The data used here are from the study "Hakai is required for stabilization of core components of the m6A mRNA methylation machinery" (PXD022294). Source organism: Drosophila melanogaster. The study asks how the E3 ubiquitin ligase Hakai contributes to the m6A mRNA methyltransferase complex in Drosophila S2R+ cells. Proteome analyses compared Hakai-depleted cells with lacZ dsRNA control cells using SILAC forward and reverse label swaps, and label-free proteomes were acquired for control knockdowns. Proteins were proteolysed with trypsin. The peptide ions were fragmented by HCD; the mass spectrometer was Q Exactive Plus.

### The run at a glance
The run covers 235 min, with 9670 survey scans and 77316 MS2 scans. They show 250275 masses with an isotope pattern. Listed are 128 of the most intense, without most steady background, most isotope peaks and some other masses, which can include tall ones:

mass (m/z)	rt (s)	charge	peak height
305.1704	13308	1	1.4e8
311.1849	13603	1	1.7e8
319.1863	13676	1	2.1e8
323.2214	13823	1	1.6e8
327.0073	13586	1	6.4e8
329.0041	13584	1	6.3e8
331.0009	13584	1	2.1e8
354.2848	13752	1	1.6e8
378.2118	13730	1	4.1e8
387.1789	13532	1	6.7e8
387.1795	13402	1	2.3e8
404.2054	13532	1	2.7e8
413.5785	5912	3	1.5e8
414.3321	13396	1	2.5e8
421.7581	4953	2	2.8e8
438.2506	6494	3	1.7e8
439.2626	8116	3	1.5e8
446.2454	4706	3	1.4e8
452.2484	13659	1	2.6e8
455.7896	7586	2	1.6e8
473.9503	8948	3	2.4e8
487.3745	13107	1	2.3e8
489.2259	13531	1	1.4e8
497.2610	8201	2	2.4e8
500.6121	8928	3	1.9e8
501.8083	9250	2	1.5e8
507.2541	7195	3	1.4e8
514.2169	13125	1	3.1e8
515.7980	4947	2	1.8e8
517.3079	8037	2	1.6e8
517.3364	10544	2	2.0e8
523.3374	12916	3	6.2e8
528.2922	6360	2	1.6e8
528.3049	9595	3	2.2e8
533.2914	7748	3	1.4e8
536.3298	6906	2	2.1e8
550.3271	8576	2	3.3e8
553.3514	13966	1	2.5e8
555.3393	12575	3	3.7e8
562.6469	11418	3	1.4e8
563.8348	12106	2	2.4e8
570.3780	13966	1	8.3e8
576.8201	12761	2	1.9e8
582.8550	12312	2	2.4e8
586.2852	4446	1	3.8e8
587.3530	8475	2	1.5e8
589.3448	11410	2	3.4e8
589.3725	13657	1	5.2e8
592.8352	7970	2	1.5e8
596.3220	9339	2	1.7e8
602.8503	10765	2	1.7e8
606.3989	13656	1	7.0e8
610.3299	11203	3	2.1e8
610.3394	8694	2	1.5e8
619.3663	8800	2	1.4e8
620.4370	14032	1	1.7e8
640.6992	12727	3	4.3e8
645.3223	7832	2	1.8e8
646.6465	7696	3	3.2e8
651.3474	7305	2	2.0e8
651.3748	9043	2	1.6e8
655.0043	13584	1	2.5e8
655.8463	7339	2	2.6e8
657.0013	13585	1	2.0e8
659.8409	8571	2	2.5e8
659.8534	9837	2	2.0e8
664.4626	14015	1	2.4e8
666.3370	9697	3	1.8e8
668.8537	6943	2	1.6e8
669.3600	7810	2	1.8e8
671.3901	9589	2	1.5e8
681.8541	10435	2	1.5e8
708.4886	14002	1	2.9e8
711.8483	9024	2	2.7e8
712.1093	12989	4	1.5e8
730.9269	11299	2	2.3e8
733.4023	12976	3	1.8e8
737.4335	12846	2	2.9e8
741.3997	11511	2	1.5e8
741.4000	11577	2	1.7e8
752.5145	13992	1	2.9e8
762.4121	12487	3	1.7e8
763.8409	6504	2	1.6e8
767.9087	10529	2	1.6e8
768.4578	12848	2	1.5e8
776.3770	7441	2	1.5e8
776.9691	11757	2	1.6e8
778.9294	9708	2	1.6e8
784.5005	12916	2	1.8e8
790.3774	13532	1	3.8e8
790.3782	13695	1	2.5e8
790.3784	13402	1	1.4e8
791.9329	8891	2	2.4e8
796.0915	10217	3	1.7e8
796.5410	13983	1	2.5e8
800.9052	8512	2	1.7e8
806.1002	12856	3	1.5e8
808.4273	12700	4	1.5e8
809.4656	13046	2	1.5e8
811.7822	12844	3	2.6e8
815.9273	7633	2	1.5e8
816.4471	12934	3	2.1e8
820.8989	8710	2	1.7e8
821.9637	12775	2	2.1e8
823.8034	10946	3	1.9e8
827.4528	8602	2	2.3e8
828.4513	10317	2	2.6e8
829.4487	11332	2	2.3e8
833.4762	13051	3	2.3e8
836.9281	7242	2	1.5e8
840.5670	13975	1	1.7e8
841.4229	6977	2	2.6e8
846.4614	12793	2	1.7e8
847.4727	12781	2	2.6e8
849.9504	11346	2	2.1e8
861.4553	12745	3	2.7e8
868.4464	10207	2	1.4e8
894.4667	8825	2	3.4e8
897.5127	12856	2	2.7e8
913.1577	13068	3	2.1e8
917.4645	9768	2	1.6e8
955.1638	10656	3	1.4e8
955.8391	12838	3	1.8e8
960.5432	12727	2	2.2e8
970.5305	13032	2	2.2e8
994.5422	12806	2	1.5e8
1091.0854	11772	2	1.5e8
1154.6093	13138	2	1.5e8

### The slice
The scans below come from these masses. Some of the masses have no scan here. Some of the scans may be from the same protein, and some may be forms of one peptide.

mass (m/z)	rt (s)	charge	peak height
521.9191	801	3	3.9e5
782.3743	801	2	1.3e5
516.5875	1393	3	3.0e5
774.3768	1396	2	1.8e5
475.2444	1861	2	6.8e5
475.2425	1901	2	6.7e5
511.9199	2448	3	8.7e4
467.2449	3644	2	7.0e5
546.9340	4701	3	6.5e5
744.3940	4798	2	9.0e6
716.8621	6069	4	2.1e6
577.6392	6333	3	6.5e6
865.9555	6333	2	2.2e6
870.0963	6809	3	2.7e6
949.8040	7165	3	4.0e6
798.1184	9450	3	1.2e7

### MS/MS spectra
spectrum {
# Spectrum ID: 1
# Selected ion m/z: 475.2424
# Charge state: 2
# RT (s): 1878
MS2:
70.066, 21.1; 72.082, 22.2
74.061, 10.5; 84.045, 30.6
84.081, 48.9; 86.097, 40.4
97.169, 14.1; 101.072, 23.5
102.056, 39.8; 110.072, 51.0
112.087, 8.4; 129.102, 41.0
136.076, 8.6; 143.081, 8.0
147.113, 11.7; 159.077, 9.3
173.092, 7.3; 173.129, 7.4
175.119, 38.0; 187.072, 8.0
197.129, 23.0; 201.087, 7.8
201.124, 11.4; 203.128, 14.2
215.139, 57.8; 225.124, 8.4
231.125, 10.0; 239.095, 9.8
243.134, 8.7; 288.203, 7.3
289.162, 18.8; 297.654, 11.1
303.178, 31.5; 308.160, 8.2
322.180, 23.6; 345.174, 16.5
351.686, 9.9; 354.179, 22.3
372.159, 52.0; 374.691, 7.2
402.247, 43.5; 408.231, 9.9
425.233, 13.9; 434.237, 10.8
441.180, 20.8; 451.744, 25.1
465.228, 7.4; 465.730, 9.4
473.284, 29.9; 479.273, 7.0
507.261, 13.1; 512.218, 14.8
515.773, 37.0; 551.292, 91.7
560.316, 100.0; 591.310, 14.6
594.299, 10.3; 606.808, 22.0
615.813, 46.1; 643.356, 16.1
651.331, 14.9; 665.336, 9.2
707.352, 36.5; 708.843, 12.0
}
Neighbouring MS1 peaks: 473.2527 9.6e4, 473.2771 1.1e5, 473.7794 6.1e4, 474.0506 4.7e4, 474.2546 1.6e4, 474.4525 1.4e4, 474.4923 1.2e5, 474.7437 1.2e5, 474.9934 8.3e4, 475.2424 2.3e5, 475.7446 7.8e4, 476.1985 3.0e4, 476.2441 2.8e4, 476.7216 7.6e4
Suggested sequence: EIM[Oxidation]SAVQR (very strong)
From: Anillin (scra, Q9V4P1)
Interpreted peaks: imm. V = 72.082; imm. E-H2O = 84.045; imm. L/I = 86.097; imm. Q = 101.072; a1 = 102.056; imm. R-NH3 = 112.087; y1 = 175.119; a2 = 215.139; b2-H2O = 225.124; b2 = 243.134; y2 = 303.178; y6-CH4SO(2+) = 322.180; y6-H2O(2+) = 345.174; y6(2+) = 354.179; b3-H2O = 372.159; y3 = 402.247; y4 = 473.284; y5 = 560.316; y6-CH4SO = 643.356; y6 = 707.352

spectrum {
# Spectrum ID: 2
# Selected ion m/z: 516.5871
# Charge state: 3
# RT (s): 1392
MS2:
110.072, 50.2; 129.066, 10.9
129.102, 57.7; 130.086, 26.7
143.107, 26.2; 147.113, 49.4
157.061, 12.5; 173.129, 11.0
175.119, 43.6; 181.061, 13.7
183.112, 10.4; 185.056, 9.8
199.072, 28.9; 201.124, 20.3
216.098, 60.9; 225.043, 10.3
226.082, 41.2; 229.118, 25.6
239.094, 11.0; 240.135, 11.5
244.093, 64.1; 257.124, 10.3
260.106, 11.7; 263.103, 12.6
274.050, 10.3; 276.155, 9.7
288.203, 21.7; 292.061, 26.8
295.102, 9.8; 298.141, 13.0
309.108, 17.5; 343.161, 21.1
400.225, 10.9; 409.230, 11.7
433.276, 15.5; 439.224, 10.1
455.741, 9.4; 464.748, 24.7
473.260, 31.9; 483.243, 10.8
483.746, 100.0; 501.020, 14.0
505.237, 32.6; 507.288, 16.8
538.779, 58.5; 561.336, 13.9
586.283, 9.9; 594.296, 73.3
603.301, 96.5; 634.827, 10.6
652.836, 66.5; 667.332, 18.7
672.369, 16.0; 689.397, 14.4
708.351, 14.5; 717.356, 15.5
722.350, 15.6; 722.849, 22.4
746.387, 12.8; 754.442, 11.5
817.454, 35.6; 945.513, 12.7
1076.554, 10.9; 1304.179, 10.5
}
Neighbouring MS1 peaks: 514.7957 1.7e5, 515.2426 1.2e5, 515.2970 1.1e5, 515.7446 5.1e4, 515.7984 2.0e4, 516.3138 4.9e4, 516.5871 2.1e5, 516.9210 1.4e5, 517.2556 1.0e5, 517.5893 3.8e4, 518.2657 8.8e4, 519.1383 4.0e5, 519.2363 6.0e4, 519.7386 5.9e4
Suggested sequence: NEVEMQQQQTGKK (very strong)
From: Anillin (scra, Q9V4P1)
Interpreted peaks: y1-H2O = 129.102; y1-NH3 = 130.086; y1 = 147.113; internal EV-CO = 201.124; a2 = 216.098; b2-H2O = 226.082; internal EV = 229.118; b2 = 244.093; internal QQ = 257.124; internal MQ = 260.106; b3 = 343.161; y7-H2O(2+) = 400.225; y7(2+) = 409.230; y4 = 433.276; y8-NH3(2+) = 464.748; y8(2+) = 473.260; y9(2+) = 538.779; y5 = 561.336; y10-H2O(2+) = 594.296; y10(2+) = 603.301; y11(2+) = 652.836; y6-NH3 = 672.369; y6 = 689.397; y12-H2O(2+) = 708.351; y12(2+) = 717.356; y7 = 817.454; y8 = 945.513; y9 = 1076.554

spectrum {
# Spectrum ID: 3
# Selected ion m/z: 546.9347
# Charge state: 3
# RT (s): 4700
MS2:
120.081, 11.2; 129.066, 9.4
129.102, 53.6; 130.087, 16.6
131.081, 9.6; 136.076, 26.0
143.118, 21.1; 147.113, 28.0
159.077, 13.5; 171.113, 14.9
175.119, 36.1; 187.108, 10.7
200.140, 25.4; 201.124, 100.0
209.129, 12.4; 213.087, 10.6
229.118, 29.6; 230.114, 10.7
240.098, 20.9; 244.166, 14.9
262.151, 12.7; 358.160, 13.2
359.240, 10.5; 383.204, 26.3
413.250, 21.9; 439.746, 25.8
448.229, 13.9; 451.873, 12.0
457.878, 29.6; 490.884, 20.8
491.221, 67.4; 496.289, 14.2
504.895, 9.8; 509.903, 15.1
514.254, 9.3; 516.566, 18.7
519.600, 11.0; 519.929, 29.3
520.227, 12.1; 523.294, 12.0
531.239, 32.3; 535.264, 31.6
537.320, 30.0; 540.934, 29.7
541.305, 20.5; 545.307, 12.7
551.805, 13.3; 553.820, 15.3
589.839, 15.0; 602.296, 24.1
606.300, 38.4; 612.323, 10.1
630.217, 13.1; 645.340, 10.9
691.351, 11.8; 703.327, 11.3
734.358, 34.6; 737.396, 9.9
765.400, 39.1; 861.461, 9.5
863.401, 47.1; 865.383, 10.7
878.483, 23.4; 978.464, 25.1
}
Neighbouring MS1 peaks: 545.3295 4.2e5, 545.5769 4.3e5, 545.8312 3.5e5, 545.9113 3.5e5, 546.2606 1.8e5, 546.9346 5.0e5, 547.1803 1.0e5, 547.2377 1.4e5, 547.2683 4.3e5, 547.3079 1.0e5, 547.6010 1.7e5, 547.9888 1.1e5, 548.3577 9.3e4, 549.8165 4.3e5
Suggested sequence: QEDM[Oxidation]QIISNRFNK (very strong)
From: Anillin (scra, Q9V4P1)
Interpreted peaks: imm. F = 120.081; y1-H2O = 129.102; y1-NH3 = 130.087; y2(2+) = 131.081; y1 = 147.113; a2 = 230.114; b2-H2O = 240.098; y6(2+) = 383.204; y7(2+) = 439.746; y8(2+) = 496.289; parent-H2O(3+) = 540.934; y9-NH3(2+) = 551.805; b5-H2O = 630.217; y11(2+) = 691.351; y6 = 765.400; y7-NH3 = 861.461; y7 = 878.483

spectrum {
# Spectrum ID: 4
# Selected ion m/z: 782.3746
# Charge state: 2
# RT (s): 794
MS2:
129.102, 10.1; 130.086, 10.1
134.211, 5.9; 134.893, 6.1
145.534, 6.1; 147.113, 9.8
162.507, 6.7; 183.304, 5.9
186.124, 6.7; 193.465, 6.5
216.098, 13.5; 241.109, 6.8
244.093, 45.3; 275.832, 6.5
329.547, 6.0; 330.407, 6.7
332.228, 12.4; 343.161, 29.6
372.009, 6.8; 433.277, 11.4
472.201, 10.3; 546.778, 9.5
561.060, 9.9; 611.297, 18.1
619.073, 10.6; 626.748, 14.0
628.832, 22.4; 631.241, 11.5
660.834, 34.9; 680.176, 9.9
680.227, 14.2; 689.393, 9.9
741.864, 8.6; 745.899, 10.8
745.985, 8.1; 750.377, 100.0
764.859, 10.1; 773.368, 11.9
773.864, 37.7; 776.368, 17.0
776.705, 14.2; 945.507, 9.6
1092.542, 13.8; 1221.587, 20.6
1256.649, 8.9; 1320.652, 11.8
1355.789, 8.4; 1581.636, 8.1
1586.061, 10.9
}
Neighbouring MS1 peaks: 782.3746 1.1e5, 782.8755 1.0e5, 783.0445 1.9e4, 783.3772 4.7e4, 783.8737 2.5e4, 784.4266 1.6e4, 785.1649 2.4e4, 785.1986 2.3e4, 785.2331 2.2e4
Compared with scan 2, the neutral mass is about 16.00 Da heavier. Recurring here: scan 2's b2, b3, y1, y4, y6 and y8. Moved by the same mass, divided by the ion's charge: that scan's y9 to 1092.542, y9(2+) to 546.778, y10(2+) to 611.297, y11(2+) to 660.834.
Suggested sequence: NEVEM[Oxidation]QQQQTGKK (very strong)
From: Anillin (scra, Q9V4P1)
Interpreted peaks: y1-H2O = 129.102; y1-NH3 = 130.086; y1 = 147.113; internal GK = 186.124; a2 = 216.098; b2 = 244.093; y3 = 332.228; b3 = 343.161; y4 = 433.277; b4 = 472.201; y9(2+) = 546.778; y10(2+) = 611.297; y11-CH4SO(2+) = 628.832; y11(2+) = 660.834; y6 = 689.393; parent-CH4SO(2+) = 750.377; parent-H2O(2+) = 773.368; parent-NH3(2+) = 773.864; y8 = 945.507; y9 = 1092.542; y10 = 1221.587; y11-CH4SO = 1256.649; y11 = 1320.652

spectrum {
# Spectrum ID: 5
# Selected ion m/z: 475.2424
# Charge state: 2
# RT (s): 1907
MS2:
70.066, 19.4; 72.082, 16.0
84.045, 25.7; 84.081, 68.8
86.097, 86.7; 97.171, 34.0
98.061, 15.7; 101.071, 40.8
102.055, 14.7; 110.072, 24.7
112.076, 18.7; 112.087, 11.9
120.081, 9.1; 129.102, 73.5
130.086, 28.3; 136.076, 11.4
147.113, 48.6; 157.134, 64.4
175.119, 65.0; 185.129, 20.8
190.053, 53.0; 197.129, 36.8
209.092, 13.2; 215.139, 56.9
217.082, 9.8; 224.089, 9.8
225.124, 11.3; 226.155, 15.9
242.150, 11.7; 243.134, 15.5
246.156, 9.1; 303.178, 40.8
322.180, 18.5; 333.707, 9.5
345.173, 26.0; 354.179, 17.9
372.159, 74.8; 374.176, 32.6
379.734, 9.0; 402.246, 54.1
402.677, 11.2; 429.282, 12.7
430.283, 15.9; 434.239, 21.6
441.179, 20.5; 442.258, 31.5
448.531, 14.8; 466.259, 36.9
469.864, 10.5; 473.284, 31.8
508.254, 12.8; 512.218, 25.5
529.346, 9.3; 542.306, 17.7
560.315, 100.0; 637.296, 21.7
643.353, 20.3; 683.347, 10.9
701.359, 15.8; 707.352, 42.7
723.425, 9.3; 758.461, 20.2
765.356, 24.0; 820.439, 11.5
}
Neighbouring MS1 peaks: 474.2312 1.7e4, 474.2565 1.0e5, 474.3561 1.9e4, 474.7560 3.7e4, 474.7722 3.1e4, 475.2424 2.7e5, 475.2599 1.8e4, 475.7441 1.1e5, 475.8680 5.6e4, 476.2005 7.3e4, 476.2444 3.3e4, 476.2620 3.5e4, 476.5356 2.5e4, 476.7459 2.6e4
Same precursor as scan 1 and at about the same time. Shared peaks include that scan's b2, y1, y2, y3, y4, y5, y6 and y6(2+).
Suggested sequence: EIM[Oxidation]SAVQR (very strong)
From: Anillin (scra, Q9V4P1)
Interpreted peaks: imm. V = 72.082; imm. E-H2O = 84.045; imm. L/I = 86.097; imm. Q = 101.071; a1 = 102.055; imm. R-NH3 = 112.087; y1 = 175.119; a2 = 215.139; b2-H2O = 225.124; b2 = 243.134; y2 = 303.178; y6-CH4SO(2+) = 322.180; y6-H2O(2+) = 345.173; y6(2+) = 354.179; b3-H2O = 372.159; y3 = 402.246; y4 = 473.284; y5-H2O = 542.306; y5 = 560.315; y6-CH4SO = 643.353; y6 = 707.352; y7 = 820.439

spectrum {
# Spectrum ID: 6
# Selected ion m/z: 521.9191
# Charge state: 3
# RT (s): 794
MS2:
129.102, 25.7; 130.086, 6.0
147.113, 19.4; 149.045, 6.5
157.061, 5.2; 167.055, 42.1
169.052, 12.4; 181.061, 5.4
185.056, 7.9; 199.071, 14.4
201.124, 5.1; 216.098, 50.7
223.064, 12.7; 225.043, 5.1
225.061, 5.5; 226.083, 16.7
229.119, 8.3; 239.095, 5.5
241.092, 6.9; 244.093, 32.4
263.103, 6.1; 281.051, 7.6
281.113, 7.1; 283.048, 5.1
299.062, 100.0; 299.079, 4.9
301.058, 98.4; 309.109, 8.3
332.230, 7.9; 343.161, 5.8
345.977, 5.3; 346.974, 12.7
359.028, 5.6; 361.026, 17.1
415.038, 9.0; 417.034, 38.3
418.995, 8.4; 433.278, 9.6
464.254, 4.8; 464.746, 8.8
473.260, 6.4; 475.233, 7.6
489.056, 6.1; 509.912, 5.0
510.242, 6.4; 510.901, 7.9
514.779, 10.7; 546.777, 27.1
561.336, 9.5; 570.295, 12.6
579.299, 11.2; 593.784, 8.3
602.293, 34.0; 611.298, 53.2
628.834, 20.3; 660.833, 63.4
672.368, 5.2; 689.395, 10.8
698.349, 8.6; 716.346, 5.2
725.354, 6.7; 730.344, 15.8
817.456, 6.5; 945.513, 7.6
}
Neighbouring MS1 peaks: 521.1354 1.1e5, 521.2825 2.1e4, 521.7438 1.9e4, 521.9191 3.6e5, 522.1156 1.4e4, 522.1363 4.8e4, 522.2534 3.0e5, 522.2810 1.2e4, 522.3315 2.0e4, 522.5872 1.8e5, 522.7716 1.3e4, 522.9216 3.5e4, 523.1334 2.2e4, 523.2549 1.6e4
Same neutral mass as scan 4, at another charge and at about the same time. Shared peaks include that scan's y1, y3, y4, y6, y8, y9(2+), y10(2+) and y11(2+).
Suggested sequence: NEVEM[Oxidation]QQQQTGKK (very strong)
From: Anillin (scra, Q9V4P1)
Interpreted peaks: y1-H2O = 129.102; y1-NH3 = 130.086; y1 = 147.113; a2 = 216.098; b2-H2O = 226.083; b2 = 244.093; y3 = 332.230; b3 = 343.161; y4 = 433.278; y8-H2O(2+) = 464.254; y8-NH3(2+) = 464.746; y8(2+) = 473.260; y9-CH4SO(2+) = 514.779; y9(2+) = 546.777; y5 = 561.336; y10-CH4SO(2+) = 579.299; y10-H2O(2+) = 602.293; y10(2+) = 611.298; y11-CH4SO(2+) = 628.834; y11(2+) = 660.833; y6-NH3 = 672.368; y6 = 689.395; y12-H2O(2+) = 716.346; y12(2+) = 725.354; y7 = 817.456; y8 = 945.513

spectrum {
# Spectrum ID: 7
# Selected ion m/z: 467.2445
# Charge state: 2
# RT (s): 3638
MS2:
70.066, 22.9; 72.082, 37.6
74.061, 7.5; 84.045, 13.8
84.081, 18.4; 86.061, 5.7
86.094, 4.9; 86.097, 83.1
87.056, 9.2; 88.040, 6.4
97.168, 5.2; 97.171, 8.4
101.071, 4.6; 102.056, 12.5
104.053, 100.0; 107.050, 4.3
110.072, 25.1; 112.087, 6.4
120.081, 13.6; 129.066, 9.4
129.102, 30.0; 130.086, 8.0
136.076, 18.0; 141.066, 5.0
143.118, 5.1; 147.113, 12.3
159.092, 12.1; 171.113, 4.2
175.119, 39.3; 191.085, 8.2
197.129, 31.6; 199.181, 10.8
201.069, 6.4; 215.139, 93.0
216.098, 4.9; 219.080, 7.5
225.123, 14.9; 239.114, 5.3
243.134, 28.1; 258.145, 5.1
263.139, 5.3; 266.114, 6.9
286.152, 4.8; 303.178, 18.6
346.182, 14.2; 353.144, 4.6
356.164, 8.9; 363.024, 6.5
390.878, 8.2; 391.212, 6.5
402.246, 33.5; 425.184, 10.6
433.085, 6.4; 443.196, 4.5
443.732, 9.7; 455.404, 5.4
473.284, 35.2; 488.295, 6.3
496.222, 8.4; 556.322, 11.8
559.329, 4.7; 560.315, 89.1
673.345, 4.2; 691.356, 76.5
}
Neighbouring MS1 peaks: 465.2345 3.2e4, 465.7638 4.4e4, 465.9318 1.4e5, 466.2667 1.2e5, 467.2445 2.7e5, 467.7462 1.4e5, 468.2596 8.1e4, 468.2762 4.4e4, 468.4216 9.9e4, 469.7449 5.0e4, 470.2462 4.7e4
Compared with scan 1, the neutral mass is about 16.00 Da lighter. Shared peaks include that scan's b2, y1, y2, y3, y4 and y5. Moved by the same mass, divided by the ion's charge: scan 1's y6 to 691.356, y6(2+) to 346.182.
Suggested sequence: EIMSAVQR (very strong)
From: Anillin (scra, Q9V4P1)
Interpreted peaks: imm. V = 72.082; imm. E-H2O = 84.045; imm. L/I = 86.097; imm. Q = 101.071; a1 = 102.056; imm. M = 104.053; imm. R-NH3 = 112.087; internal AV-CO = 143.118; internal AV = 171.113; y1 = 175.119; internal MS-CO = 191.085; internal MS-H2O = 201.069; a2 = 215.139; internal MS = 219.080; b2-H2O = 225.123; b2 = 243.134; internal SAV = 258.145; y2-NH3 = 286.152; y2 = 303.178; y6(2+) = 346.182; b3-H2O = 356.164; y3 = 402.246; b4-H2O = 443.196; y4 = 473.284; y5 = 560.315; y6-H2O = 673.345; y6 = 691.356

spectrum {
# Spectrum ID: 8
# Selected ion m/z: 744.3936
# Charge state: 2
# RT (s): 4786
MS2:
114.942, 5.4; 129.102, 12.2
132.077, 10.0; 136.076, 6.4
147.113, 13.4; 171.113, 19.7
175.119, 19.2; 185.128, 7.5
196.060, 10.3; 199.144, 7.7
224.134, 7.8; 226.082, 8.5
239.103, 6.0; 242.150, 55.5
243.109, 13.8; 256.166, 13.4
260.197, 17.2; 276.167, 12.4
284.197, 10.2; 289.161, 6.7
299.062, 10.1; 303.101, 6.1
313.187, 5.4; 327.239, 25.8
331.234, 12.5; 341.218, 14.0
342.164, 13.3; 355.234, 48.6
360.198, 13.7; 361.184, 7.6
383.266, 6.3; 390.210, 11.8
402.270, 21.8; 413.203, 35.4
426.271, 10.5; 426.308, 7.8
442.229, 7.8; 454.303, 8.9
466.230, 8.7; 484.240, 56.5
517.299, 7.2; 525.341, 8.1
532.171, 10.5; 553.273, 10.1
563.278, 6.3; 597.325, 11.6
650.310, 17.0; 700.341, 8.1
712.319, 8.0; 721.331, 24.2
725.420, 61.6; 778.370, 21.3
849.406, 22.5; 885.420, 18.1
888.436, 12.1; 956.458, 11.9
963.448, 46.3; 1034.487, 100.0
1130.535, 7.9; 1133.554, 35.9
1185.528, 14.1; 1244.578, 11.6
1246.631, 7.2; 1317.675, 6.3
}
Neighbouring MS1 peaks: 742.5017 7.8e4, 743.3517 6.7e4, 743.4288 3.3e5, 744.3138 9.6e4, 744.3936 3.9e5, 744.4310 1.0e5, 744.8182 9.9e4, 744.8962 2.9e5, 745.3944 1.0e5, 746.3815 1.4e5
Suggested sequence: VAALVANAQSSAETR (very strong)
From: Anillin (scra, Q9V4P1)
Interpreted peaks: b2 = 171.113; y1 = 175.119; internal AL = 185.128; b3 = 242.150; internal AAL = 256.166; y2 = 276.167; internal ALV = 284.197; a4 = 327.239; b4 = 355.234; a5 = 426.308; b5 = 454.303; b6 = 525.341; y5 = 563.278; y6 = 650.310; y7 = 778.370; y8 = 849.406; y9 = 963.448; y10 = 1034.487; y11 = 1133.554; y12 = 1246.631; y13 = 1317.675

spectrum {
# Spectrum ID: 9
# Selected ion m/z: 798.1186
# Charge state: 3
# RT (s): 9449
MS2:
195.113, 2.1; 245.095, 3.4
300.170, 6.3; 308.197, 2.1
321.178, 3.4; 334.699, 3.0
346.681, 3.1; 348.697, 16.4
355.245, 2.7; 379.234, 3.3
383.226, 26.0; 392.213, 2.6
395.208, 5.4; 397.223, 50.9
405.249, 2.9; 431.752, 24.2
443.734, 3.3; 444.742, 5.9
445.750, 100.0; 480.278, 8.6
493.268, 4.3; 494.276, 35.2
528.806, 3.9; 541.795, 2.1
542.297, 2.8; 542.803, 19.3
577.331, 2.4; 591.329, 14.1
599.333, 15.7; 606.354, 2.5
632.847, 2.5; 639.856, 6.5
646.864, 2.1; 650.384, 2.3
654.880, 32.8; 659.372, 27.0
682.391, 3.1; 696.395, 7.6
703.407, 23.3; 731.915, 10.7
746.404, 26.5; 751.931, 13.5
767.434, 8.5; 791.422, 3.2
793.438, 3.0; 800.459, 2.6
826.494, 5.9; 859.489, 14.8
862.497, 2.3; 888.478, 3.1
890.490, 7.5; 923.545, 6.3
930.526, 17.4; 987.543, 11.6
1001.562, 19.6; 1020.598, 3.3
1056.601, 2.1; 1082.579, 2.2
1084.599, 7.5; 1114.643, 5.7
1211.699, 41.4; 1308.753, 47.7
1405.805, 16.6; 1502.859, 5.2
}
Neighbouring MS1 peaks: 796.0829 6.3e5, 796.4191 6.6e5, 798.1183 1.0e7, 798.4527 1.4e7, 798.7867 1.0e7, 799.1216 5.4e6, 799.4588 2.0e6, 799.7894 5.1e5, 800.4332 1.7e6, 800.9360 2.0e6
Suggested sequence: VVRPM[Oxidation]PPPPPPPIAALSPGLASSK (very strong)
From: Anillin (scra, Q9V4P1)
Interpreted peaks: internal PP = 195.113; internal PM[Oxidation] = 245.095; b5(2+) = 300.170; internal PPI = 308.197; y3 = 321.178; b6(2+) = 348.697; b3 = 355.245; internal PPIA = 379.234; y4 = 392.213; b7(2+) = 397.223; internal PPPI = 405.249; b8(2+) = 445.750; b9(2+) = 494.276; b10(2+) = 542.803; b11(2+) = 591.329; b5 = 599.333; y13(2+) = 606.354; b12(2+) = 639.856; y14(2+) = 654.880; y7 = 659.372; y15(2+) = 703.407; b14(2+) = 731.915; y8 = 746.404; y16(2+) = 751.931; b15(2+) = 767.434; b7 = 793.438; y17(2+) = 800.459; b8-CH4SO = 826.494; y9 = 859.489; a8 = 862.497; b8 = 890.490; b9-CH4SO = 923.545; y10 = 930.526; b9 = 987.543; y11 = 1001.562; b10-CH4SO = 1020.598; a10 = 1056.601; b10 = 1084.599; y12 = 1114.643; y13 = 1211.699; y14 = 1308.753; y15 = 1405.805; y16 = 1502.859

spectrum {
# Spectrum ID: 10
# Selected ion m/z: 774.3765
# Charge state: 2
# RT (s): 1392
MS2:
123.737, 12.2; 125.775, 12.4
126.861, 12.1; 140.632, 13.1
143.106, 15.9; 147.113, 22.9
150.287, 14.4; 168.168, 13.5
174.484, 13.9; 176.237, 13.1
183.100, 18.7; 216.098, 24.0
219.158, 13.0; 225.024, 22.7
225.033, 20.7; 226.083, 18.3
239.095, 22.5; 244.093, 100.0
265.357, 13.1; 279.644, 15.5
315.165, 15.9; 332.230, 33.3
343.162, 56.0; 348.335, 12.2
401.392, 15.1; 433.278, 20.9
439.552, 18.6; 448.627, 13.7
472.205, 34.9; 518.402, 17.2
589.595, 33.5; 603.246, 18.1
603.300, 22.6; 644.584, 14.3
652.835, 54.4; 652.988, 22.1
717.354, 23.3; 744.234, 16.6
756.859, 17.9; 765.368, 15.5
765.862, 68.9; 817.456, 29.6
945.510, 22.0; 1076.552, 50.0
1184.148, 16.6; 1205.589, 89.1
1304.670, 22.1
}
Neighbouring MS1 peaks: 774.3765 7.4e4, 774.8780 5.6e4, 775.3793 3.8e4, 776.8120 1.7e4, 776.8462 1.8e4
The same neutral mass as scan 2, at another charge and at about the same time. Recurring here: scan 2's y1, y4, y7, y8, y9, y10(2+), y11(2+) and y12(2+).
Suggested sequence: NEVEMQQQQTGKK (very strong)
From: Anillin (scra, Q9V4P1)
Interpreted peaks: y1 = 147.113; a2 = 216.098; b2-H2O = 226.083; b2 = 244.093; a3 = 315.165; y3 = 332.230; b3 = 343.162; y4 = 433.278; b4 = 472.205; b5 = 603.246; y10(2+) = 603.300; y11(2+) = 652.835; y12(2+) = 717.354; parent-H2O(2+) = 765.368; parent-NH3(2+) = 765.862; y7 = 817.456; y8 = 945.510; y9 = 1076.552; y10 = 1205.589; y11 = 1304.670

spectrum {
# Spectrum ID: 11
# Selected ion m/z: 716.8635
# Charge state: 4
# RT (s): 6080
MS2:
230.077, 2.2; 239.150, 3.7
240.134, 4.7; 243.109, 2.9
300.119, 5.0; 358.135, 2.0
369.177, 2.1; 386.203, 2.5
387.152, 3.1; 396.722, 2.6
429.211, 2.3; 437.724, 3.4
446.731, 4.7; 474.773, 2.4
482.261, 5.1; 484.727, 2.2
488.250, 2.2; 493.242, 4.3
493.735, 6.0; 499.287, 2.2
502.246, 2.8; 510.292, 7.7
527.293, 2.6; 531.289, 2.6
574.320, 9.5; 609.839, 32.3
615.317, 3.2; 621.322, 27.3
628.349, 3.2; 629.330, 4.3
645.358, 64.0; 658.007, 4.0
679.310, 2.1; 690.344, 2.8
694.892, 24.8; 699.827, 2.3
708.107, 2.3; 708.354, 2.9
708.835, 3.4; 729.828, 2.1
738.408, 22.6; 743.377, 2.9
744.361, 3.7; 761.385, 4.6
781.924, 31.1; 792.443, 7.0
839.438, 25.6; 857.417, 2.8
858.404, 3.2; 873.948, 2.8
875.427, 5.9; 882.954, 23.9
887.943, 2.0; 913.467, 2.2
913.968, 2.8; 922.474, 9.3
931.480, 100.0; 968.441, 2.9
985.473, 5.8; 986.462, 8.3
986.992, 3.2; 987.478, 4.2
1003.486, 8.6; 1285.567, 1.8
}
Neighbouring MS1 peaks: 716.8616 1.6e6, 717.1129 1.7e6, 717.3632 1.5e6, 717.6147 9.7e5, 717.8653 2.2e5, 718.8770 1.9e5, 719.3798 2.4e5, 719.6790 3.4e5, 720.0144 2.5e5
Suggested sequence: QKELFDNQPSDSSVAAQARPPAPAPSR (very strong)
From: Anillin (scra, Q9V4P1)
Interpreted peaks: internal DN = 230.077; b2-H2O = 239.150; b2-NH3 = 240.134; internal NQ = 243.109; internal PSD = 300.119; internal DNQ = 358.135; b3-NH3 = 369.177; b3 = 386.203; internal PSDS = 387.152; y8(2+) = 396.722; b7-H2O(2+) = 429.211; y9(2+) = 474.773; b4-NH3 = 482.261; b8-H2O(2+) = 493.242; b8-NH3(2+) = 493.735; b4 = 499.287; b8(2+) = 502.246; y10(2+) = 510.292; y5 = 527.293; internal PPAPAP = 531.289; y11(2+) = 574.320; y12(2+) = 609.839; y19(3+) = 621.322; b5-H2O = 628.349; b5-NH3 = 629.330; y13(2+) = 645.358; y14(2+) = 694.892; b13-H2O(2+) = 729.828; y15(2+) = 738.408; b6-H2O = 743.377; b6-NH3 = 744.361; b6 = 761.385; y16(2+) = 781.924; y8 = 792.443; y17(2+) = 839.438; b7-H2O = 857.417; b7-NH3 = 858.404; y18-H2O(2+) = 873.948; b7 = 875.427; y18(2+) = 882.954; y19-H2O(2+) = 922.474; y19(2+) = 931.480; b8-H2O = 985.473; b8-NH3 = 986.462; y20-NH3(2+) = 986.992; b8 = 1003.486; b11-NH3 = 1285.567

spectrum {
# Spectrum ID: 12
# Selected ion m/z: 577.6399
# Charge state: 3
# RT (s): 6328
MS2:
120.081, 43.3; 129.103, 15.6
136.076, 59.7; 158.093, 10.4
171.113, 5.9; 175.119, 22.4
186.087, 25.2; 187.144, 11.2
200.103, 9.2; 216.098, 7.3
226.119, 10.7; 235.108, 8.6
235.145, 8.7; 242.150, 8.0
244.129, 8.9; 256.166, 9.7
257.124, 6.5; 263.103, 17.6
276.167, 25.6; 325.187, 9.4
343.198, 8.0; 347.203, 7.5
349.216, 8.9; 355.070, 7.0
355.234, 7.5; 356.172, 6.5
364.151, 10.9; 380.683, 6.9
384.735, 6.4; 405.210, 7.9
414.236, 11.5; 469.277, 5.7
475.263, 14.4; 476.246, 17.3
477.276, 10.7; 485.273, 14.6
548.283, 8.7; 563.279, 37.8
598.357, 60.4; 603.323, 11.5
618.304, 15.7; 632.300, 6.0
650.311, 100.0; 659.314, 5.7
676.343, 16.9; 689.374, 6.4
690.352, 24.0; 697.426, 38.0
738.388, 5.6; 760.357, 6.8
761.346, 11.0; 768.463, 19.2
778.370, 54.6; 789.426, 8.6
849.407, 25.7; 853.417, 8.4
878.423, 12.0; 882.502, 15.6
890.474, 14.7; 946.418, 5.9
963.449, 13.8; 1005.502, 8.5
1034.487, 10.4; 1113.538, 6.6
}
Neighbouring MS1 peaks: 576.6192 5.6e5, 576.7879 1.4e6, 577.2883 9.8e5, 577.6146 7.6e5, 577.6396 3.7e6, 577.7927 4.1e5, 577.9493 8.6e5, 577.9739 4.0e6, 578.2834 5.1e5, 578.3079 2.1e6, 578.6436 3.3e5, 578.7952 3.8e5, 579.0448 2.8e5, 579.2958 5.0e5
Against scan 8, the neutral mass is about 243.13 Da heavier. The peaks in common include that scan's y1, y2, y5, y6, y7, y8, y9 and y10. Moved by the same mass: scan 8's b2 to 414.236 (b4 here), b3 to 485.273 (b5 here), b4 to 598.357 (b6 here), b5 to 697.426 (b7 here), b6 to 768.463 (b8 here).
Suggested sequence: DKVAALVANAQSSAETR (very strong)
From: Anillin (scra, Q9V4P1)
Interpreted peaks: y1-NH3 = 158.093; internal VA = 171.113; y1 = 175.119; internal AN = 186.087; internal AQ = 200.103; internal QS = 216.098; b2-H2O = 226.119; internal VAA = 242.150; b2 = 244.129; internal AAL = 256.166; internal ANA = 257.124; y2 = 276.167; b3-H2O = 325.187; b3 = 343.198; b7(2+) = 349.216; internal VAAL = 355.234; y7-H2O(2+) = 380.683; b8(2+) = 384.735; y3 = 405.210; b4 = 414.236; y4 = 476.246; b10(2+) = 477.276; b5 = 485.273; y5 = 563.279; b6 = 598.357; y6-H2O = 632.300; y6 = 650.311; b7 = 697.426; y7-H2O = 760.357; y7-NH3 = 761.346; b8 = 768.463; y7 = 778.370; y8 = 849.407; b9 = 882.502; y9-NH3 = 946.418; y9 = 963.449; y10 = 1034.487

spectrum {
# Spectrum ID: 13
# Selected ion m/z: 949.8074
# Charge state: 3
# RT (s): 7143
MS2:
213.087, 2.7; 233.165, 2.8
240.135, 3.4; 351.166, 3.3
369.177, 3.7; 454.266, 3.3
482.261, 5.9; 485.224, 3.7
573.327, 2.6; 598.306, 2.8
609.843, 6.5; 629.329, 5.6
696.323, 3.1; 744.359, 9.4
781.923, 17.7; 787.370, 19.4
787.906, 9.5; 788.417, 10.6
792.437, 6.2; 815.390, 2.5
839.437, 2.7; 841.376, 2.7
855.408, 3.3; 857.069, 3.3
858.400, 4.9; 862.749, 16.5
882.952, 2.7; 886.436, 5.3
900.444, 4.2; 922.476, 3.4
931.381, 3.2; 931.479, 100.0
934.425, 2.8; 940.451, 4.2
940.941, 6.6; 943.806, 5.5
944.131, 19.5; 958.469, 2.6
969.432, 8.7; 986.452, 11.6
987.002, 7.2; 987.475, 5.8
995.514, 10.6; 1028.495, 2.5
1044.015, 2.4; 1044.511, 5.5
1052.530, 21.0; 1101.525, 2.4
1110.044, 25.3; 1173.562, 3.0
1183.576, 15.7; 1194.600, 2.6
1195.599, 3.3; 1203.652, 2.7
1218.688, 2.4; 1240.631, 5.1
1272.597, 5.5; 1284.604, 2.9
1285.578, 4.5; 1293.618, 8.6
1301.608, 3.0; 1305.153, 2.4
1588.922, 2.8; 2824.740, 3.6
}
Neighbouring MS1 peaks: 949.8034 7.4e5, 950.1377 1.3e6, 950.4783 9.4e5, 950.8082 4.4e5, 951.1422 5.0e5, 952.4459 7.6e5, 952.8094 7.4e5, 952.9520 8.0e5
Compared with scan 11, this peptide measures about 17.02 Da lighter. Shared peaks include that scan's y8, y12(2+), y16(2+), y17(2+), y18(2+) and y19(2+). Moved by the same mass: that scan's b3 to 369.177, b4 to 482.261, b6 to 744.359, b7 to 858.400, b8 to 986.452.
Suggested sequence: [Gln->pyro-Glu]-QKELFDNQPSDSSVAAQARPPAPAPSR (very strong)
From: Anillin (scra, Q9V4P1)
Interpreted peaks: b2 = 240.135; b3-H2O = 351.166; b3 = 369.177; a4 = 454.266; b4 = 482.261; b8-NH3(2+) = 485.224; y12(2+) = 609.843; b5 = 629.329; b6 = 744.359; y16(2+) = 781.923; y8 = 792.437; y17(2+) = 839.437; b7-NH3 = 841.376; b7 = 858.400; y18(2+) = 882.952; y19-H2O(2+) = 922.476; y19(2+) = 931.479; parent-H2O(3+) = 943.806; parent-NH3(3+) = 944.131; a8 = 958.469; b8-NH3 = 969.432; b8 = 986.452; y20-NH3(2+) = 987.002; y20(2+) = 995.514; b19(2+) = 1028.495; y21-NH3(2+) = 1044.015; y21-NH3(2+) isotope = 1044.511; y21(2+) = 1052.530; y22-NH3(2+) = 1101.525; y22(2+) = 1110.044; y23(2+) = 1183.576; b11 = 1285.578

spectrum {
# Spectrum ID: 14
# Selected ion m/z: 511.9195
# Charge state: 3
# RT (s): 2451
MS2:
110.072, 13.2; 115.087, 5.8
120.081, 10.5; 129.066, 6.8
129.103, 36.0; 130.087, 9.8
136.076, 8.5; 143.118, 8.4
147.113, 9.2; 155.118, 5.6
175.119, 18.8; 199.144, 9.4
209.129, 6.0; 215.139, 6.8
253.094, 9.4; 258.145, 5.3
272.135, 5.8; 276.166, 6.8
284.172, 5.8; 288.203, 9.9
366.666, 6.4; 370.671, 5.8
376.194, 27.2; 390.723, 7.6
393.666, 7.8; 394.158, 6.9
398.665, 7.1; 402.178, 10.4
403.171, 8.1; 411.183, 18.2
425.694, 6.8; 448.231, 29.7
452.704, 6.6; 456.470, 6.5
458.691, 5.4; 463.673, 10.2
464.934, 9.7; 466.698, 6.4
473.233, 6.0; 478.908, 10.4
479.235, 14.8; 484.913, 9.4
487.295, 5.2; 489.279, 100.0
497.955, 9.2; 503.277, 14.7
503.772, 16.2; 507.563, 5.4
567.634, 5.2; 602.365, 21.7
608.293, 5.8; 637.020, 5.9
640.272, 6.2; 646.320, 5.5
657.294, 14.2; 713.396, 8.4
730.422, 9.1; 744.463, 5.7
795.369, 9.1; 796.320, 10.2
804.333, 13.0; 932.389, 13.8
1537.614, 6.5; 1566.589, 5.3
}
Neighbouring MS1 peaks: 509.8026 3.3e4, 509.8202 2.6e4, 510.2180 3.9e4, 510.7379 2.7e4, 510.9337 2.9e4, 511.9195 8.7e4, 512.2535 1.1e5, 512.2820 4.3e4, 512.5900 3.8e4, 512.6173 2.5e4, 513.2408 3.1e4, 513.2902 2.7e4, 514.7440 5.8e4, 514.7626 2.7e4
Suggested sequence: QRQEDM[Oxidation]QIISNR (very strong)
From: Anillin (scra, Q9V4P1)
Interpreted peaks: y1 = 175.119; y2-NH3 = 272.135; y3 = 376.194; b6-H2O(2+) = 393.666; b6-NH3(2+) = 394.158; b7(2+) = 466.698; y4 = 489.279; y5 = 602.365; b5-NH3 = 640.272; b5 = 657.294; y6-NH3 = 713.396; y6 = 730.422; b6 = 804.333; b7 = 932.389

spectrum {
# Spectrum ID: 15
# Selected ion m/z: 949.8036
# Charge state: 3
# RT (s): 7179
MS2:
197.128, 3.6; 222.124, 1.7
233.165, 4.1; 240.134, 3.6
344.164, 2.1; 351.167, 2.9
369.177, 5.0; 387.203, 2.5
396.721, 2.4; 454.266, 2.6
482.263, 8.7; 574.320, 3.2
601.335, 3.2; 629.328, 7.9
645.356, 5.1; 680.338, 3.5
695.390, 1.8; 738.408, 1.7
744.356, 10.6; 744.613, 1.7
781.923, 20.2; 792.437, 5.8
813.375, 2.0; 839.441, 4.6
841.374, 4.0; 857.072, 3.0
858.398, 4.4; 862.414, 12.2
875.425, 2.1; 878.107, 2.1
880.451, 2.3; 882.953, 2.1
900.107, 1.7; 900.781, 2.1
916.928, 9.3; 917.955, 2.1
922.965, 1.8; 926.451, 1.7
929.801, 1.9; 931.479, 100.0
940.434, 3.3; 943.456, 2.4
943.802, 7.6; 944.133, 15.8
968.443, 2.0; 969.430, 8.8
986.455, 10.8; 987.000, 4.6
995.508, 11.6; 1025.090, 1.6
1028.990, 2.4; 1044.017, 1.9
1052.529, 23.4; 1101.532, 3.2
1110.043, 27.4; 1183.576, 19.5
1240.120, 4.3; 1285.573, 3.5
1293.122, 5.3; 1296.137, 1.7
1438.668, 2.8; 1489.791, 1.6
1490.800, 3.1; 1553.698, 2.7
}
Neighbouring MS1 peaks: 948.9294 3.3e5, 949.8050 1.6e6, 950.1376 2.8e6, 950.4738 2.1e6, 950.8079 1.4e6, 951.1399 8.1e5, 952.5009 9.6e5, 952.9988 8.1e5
Same precursor as scan 13. Recurring here: scan 13's y16(2+), y17(2+), y18(2+), y19(2+), y20(2+), y21(2+), y22(2+) and y23(2+).
Suggested sequence: [Gln->pyro-Glu]-QKELFDNQPSDSSVAAQARPPAPAPSR (very strong)
From: Anillin (scra, Q9V4P1)
Interpreted peaks: b2-H2O = 222.124; b2 = 240.134; b3-H2O = 351.167; b3 = 369.177; y8(2+) = 396.721; a4 = 454.266; b4 = 482.263; y11(2+) = 574.320; a5 = 601.335; b5 = 629.328; y13(2+) = 645.356; y7 = 695.390; y15(2+) = 738.408; b6 = 744.356; y16(2+) = 781.923; y8 = 792.437; y17(2+) = 839.441; b7-NH3 = 841.374; b7 = 858.398; y18(2+) = 882.953; y19-NH3(2+) = 922.965; y19(2+) = 931.479; parent-H2O(3+) = 943.802; parent-NH3(3+) = 944.133; b8-H2O = 968.443; b8-NH3 = 969.430; b8 = 986.455; y20-NH3(2+) = 987.000; y20(2+) = 995.508; y21-NH3(2+) = 1044.017; y21(2+) = 1052.529; y22-NH3(2+) = 1101.532; y22(2+) = 1110.043; y23(2+) = 1183.576; y24(2+) = 1240.120; b11 = 1285.573; y25-NH3(2+) = 1296.137

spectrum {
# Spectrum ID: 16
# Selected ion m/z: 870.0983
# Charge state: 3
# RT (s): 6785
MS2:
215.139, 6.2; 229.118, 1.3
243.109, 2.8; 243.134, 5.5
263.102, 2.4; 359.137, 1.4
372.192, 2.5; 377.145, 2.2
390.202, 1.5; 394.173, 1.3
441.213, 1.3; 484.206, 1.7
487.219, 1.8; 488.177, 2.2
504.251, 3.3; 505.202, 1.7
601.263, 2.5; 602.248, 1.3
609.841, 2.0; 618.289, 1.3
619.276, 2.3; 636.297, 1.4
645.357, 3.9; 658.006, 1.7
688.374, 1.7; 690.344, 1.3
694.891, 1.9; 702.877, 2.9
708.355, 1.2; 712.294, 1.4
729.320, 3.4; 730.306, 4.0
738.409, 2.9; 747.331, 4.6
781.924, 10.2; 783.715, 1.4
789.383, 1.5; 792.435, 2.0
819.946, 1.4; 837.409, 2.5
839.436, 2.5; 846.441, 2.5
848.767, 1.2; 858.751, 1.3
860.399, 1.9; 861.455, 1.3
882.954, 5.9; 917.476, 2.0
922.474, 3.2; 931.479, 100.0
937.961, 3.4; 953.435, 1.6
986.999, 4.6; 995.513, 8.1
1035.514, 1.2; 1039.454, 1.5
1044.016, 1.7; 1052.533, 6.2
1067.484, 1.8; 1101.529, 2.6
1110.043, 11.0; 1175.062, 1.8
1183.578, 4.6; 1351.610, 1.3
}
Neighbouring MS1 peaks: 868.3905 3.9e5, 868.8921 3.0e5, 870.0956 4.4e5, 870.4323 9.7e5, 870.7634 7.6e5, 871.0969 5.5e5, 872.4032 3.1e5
Against scan 11, the neutral mass is about 256.15 Da lighter. Recurring here: scan 11's y12(2+), y13(2+), y14(2+), y15(2+), y16(2+), y17(2+), y18(2+) and y19(2+). Moved by the same mass: that scan's b4 to 243.134 (b2 here), b7 to 619.276 (b5 here), b8 to 747.331 (b6 here).
Suggested sequence: ELFDNQPSDSSVAAQARPPAPAPSR (very strong)
From: Anillin (scra, Q9V4P1)
Interpreted peaks: a2 = 215.139; internal NQ = 243.109; b2 = 243.134; internal FD = 263.102; b3-H2O = 372.192; internal FDN = 377.145; b3 = 390.202; b4-H2O = 487.219; internal FDNQ = 505.202; b5-H2O = 601.263; b5-NH3 = 602.248; y12(2+) = 609.841; b5 = 619.276; y13(2+) = 645.357; y14(2+) = 694.891; b6-H2O = 729.320; b6-NH3 = 730.306; y15(2+) = 738.409; b6 = 747.331; y16(2+) = 781.924; y23(3+) = 789.383; y8 = 792.435; y17(2+) = 839.436; y18(2+) = 882.954; y19-H2O(2+) = 922.474; y19(2+) = 931.479; y20-NH3(2+) = 986.999; y20(2+) = 995.513; y21-NH3(2+) = 1044.016; y21(2+) = 1052.533; y22-NH3(2+) = 1101.529; y22(2+) = 1110.043; y23-NH3(2+) = 1175.062; y23(2+) = 1183.578

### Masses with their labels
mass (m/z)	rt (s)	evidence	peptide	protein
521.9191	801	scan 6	NEVEM[Oxidation]QQQQTGKK	scra
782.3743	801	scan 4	NEVEM[Oxidation]QQQQTGKK	scra
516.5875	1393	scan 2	NEVEMQQQQTGKK	scra
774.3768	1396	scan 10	NEVEMQQQQTGKK	scra
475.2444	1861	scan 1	EIM[Oxidation]SAVQR	scra
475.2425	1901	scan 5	EIM[Oxidation]SAVQR	scra
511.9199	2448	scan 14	QRQEDM[Oxidation]QIISNR	scra
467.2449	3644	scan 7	EIMSAVQR	scra
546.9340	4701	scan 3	QEDM[Oxidation]QIISNRFNK	scra
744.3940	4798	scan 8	VAALVANAQSSAETR	scra
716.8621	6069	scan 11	QKELFDNQPSDSSVAAQARPPAPAPSR	scra
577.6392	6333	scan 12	DKVAALVANAQSSAETR	scra
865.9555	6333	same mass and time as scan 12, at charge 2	DKVAALVANAQSSAETR	scra
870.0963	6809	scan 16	ELFDNQPSDSSVAAQARPPAPAPSR	scra
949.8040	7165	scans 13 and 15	[Gln->pyro-Glu]-QKELFDNQPSDSSVAAQARPPAPAPSR	scra
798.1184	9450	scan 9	VVRPM[Oxidation]PPPPPPPIAALSPGLASSK	scra

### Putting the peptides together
- Scans 1, 2, 3, 4, 5, 6, 7, 8, 9, 10, 11, 12, 13, 14, 15 and 16: 9 peptides of Anillin (scra, Q9V4P1). These scans cover residues 451-467, 474-539 and 626-646 of its 1239 residues.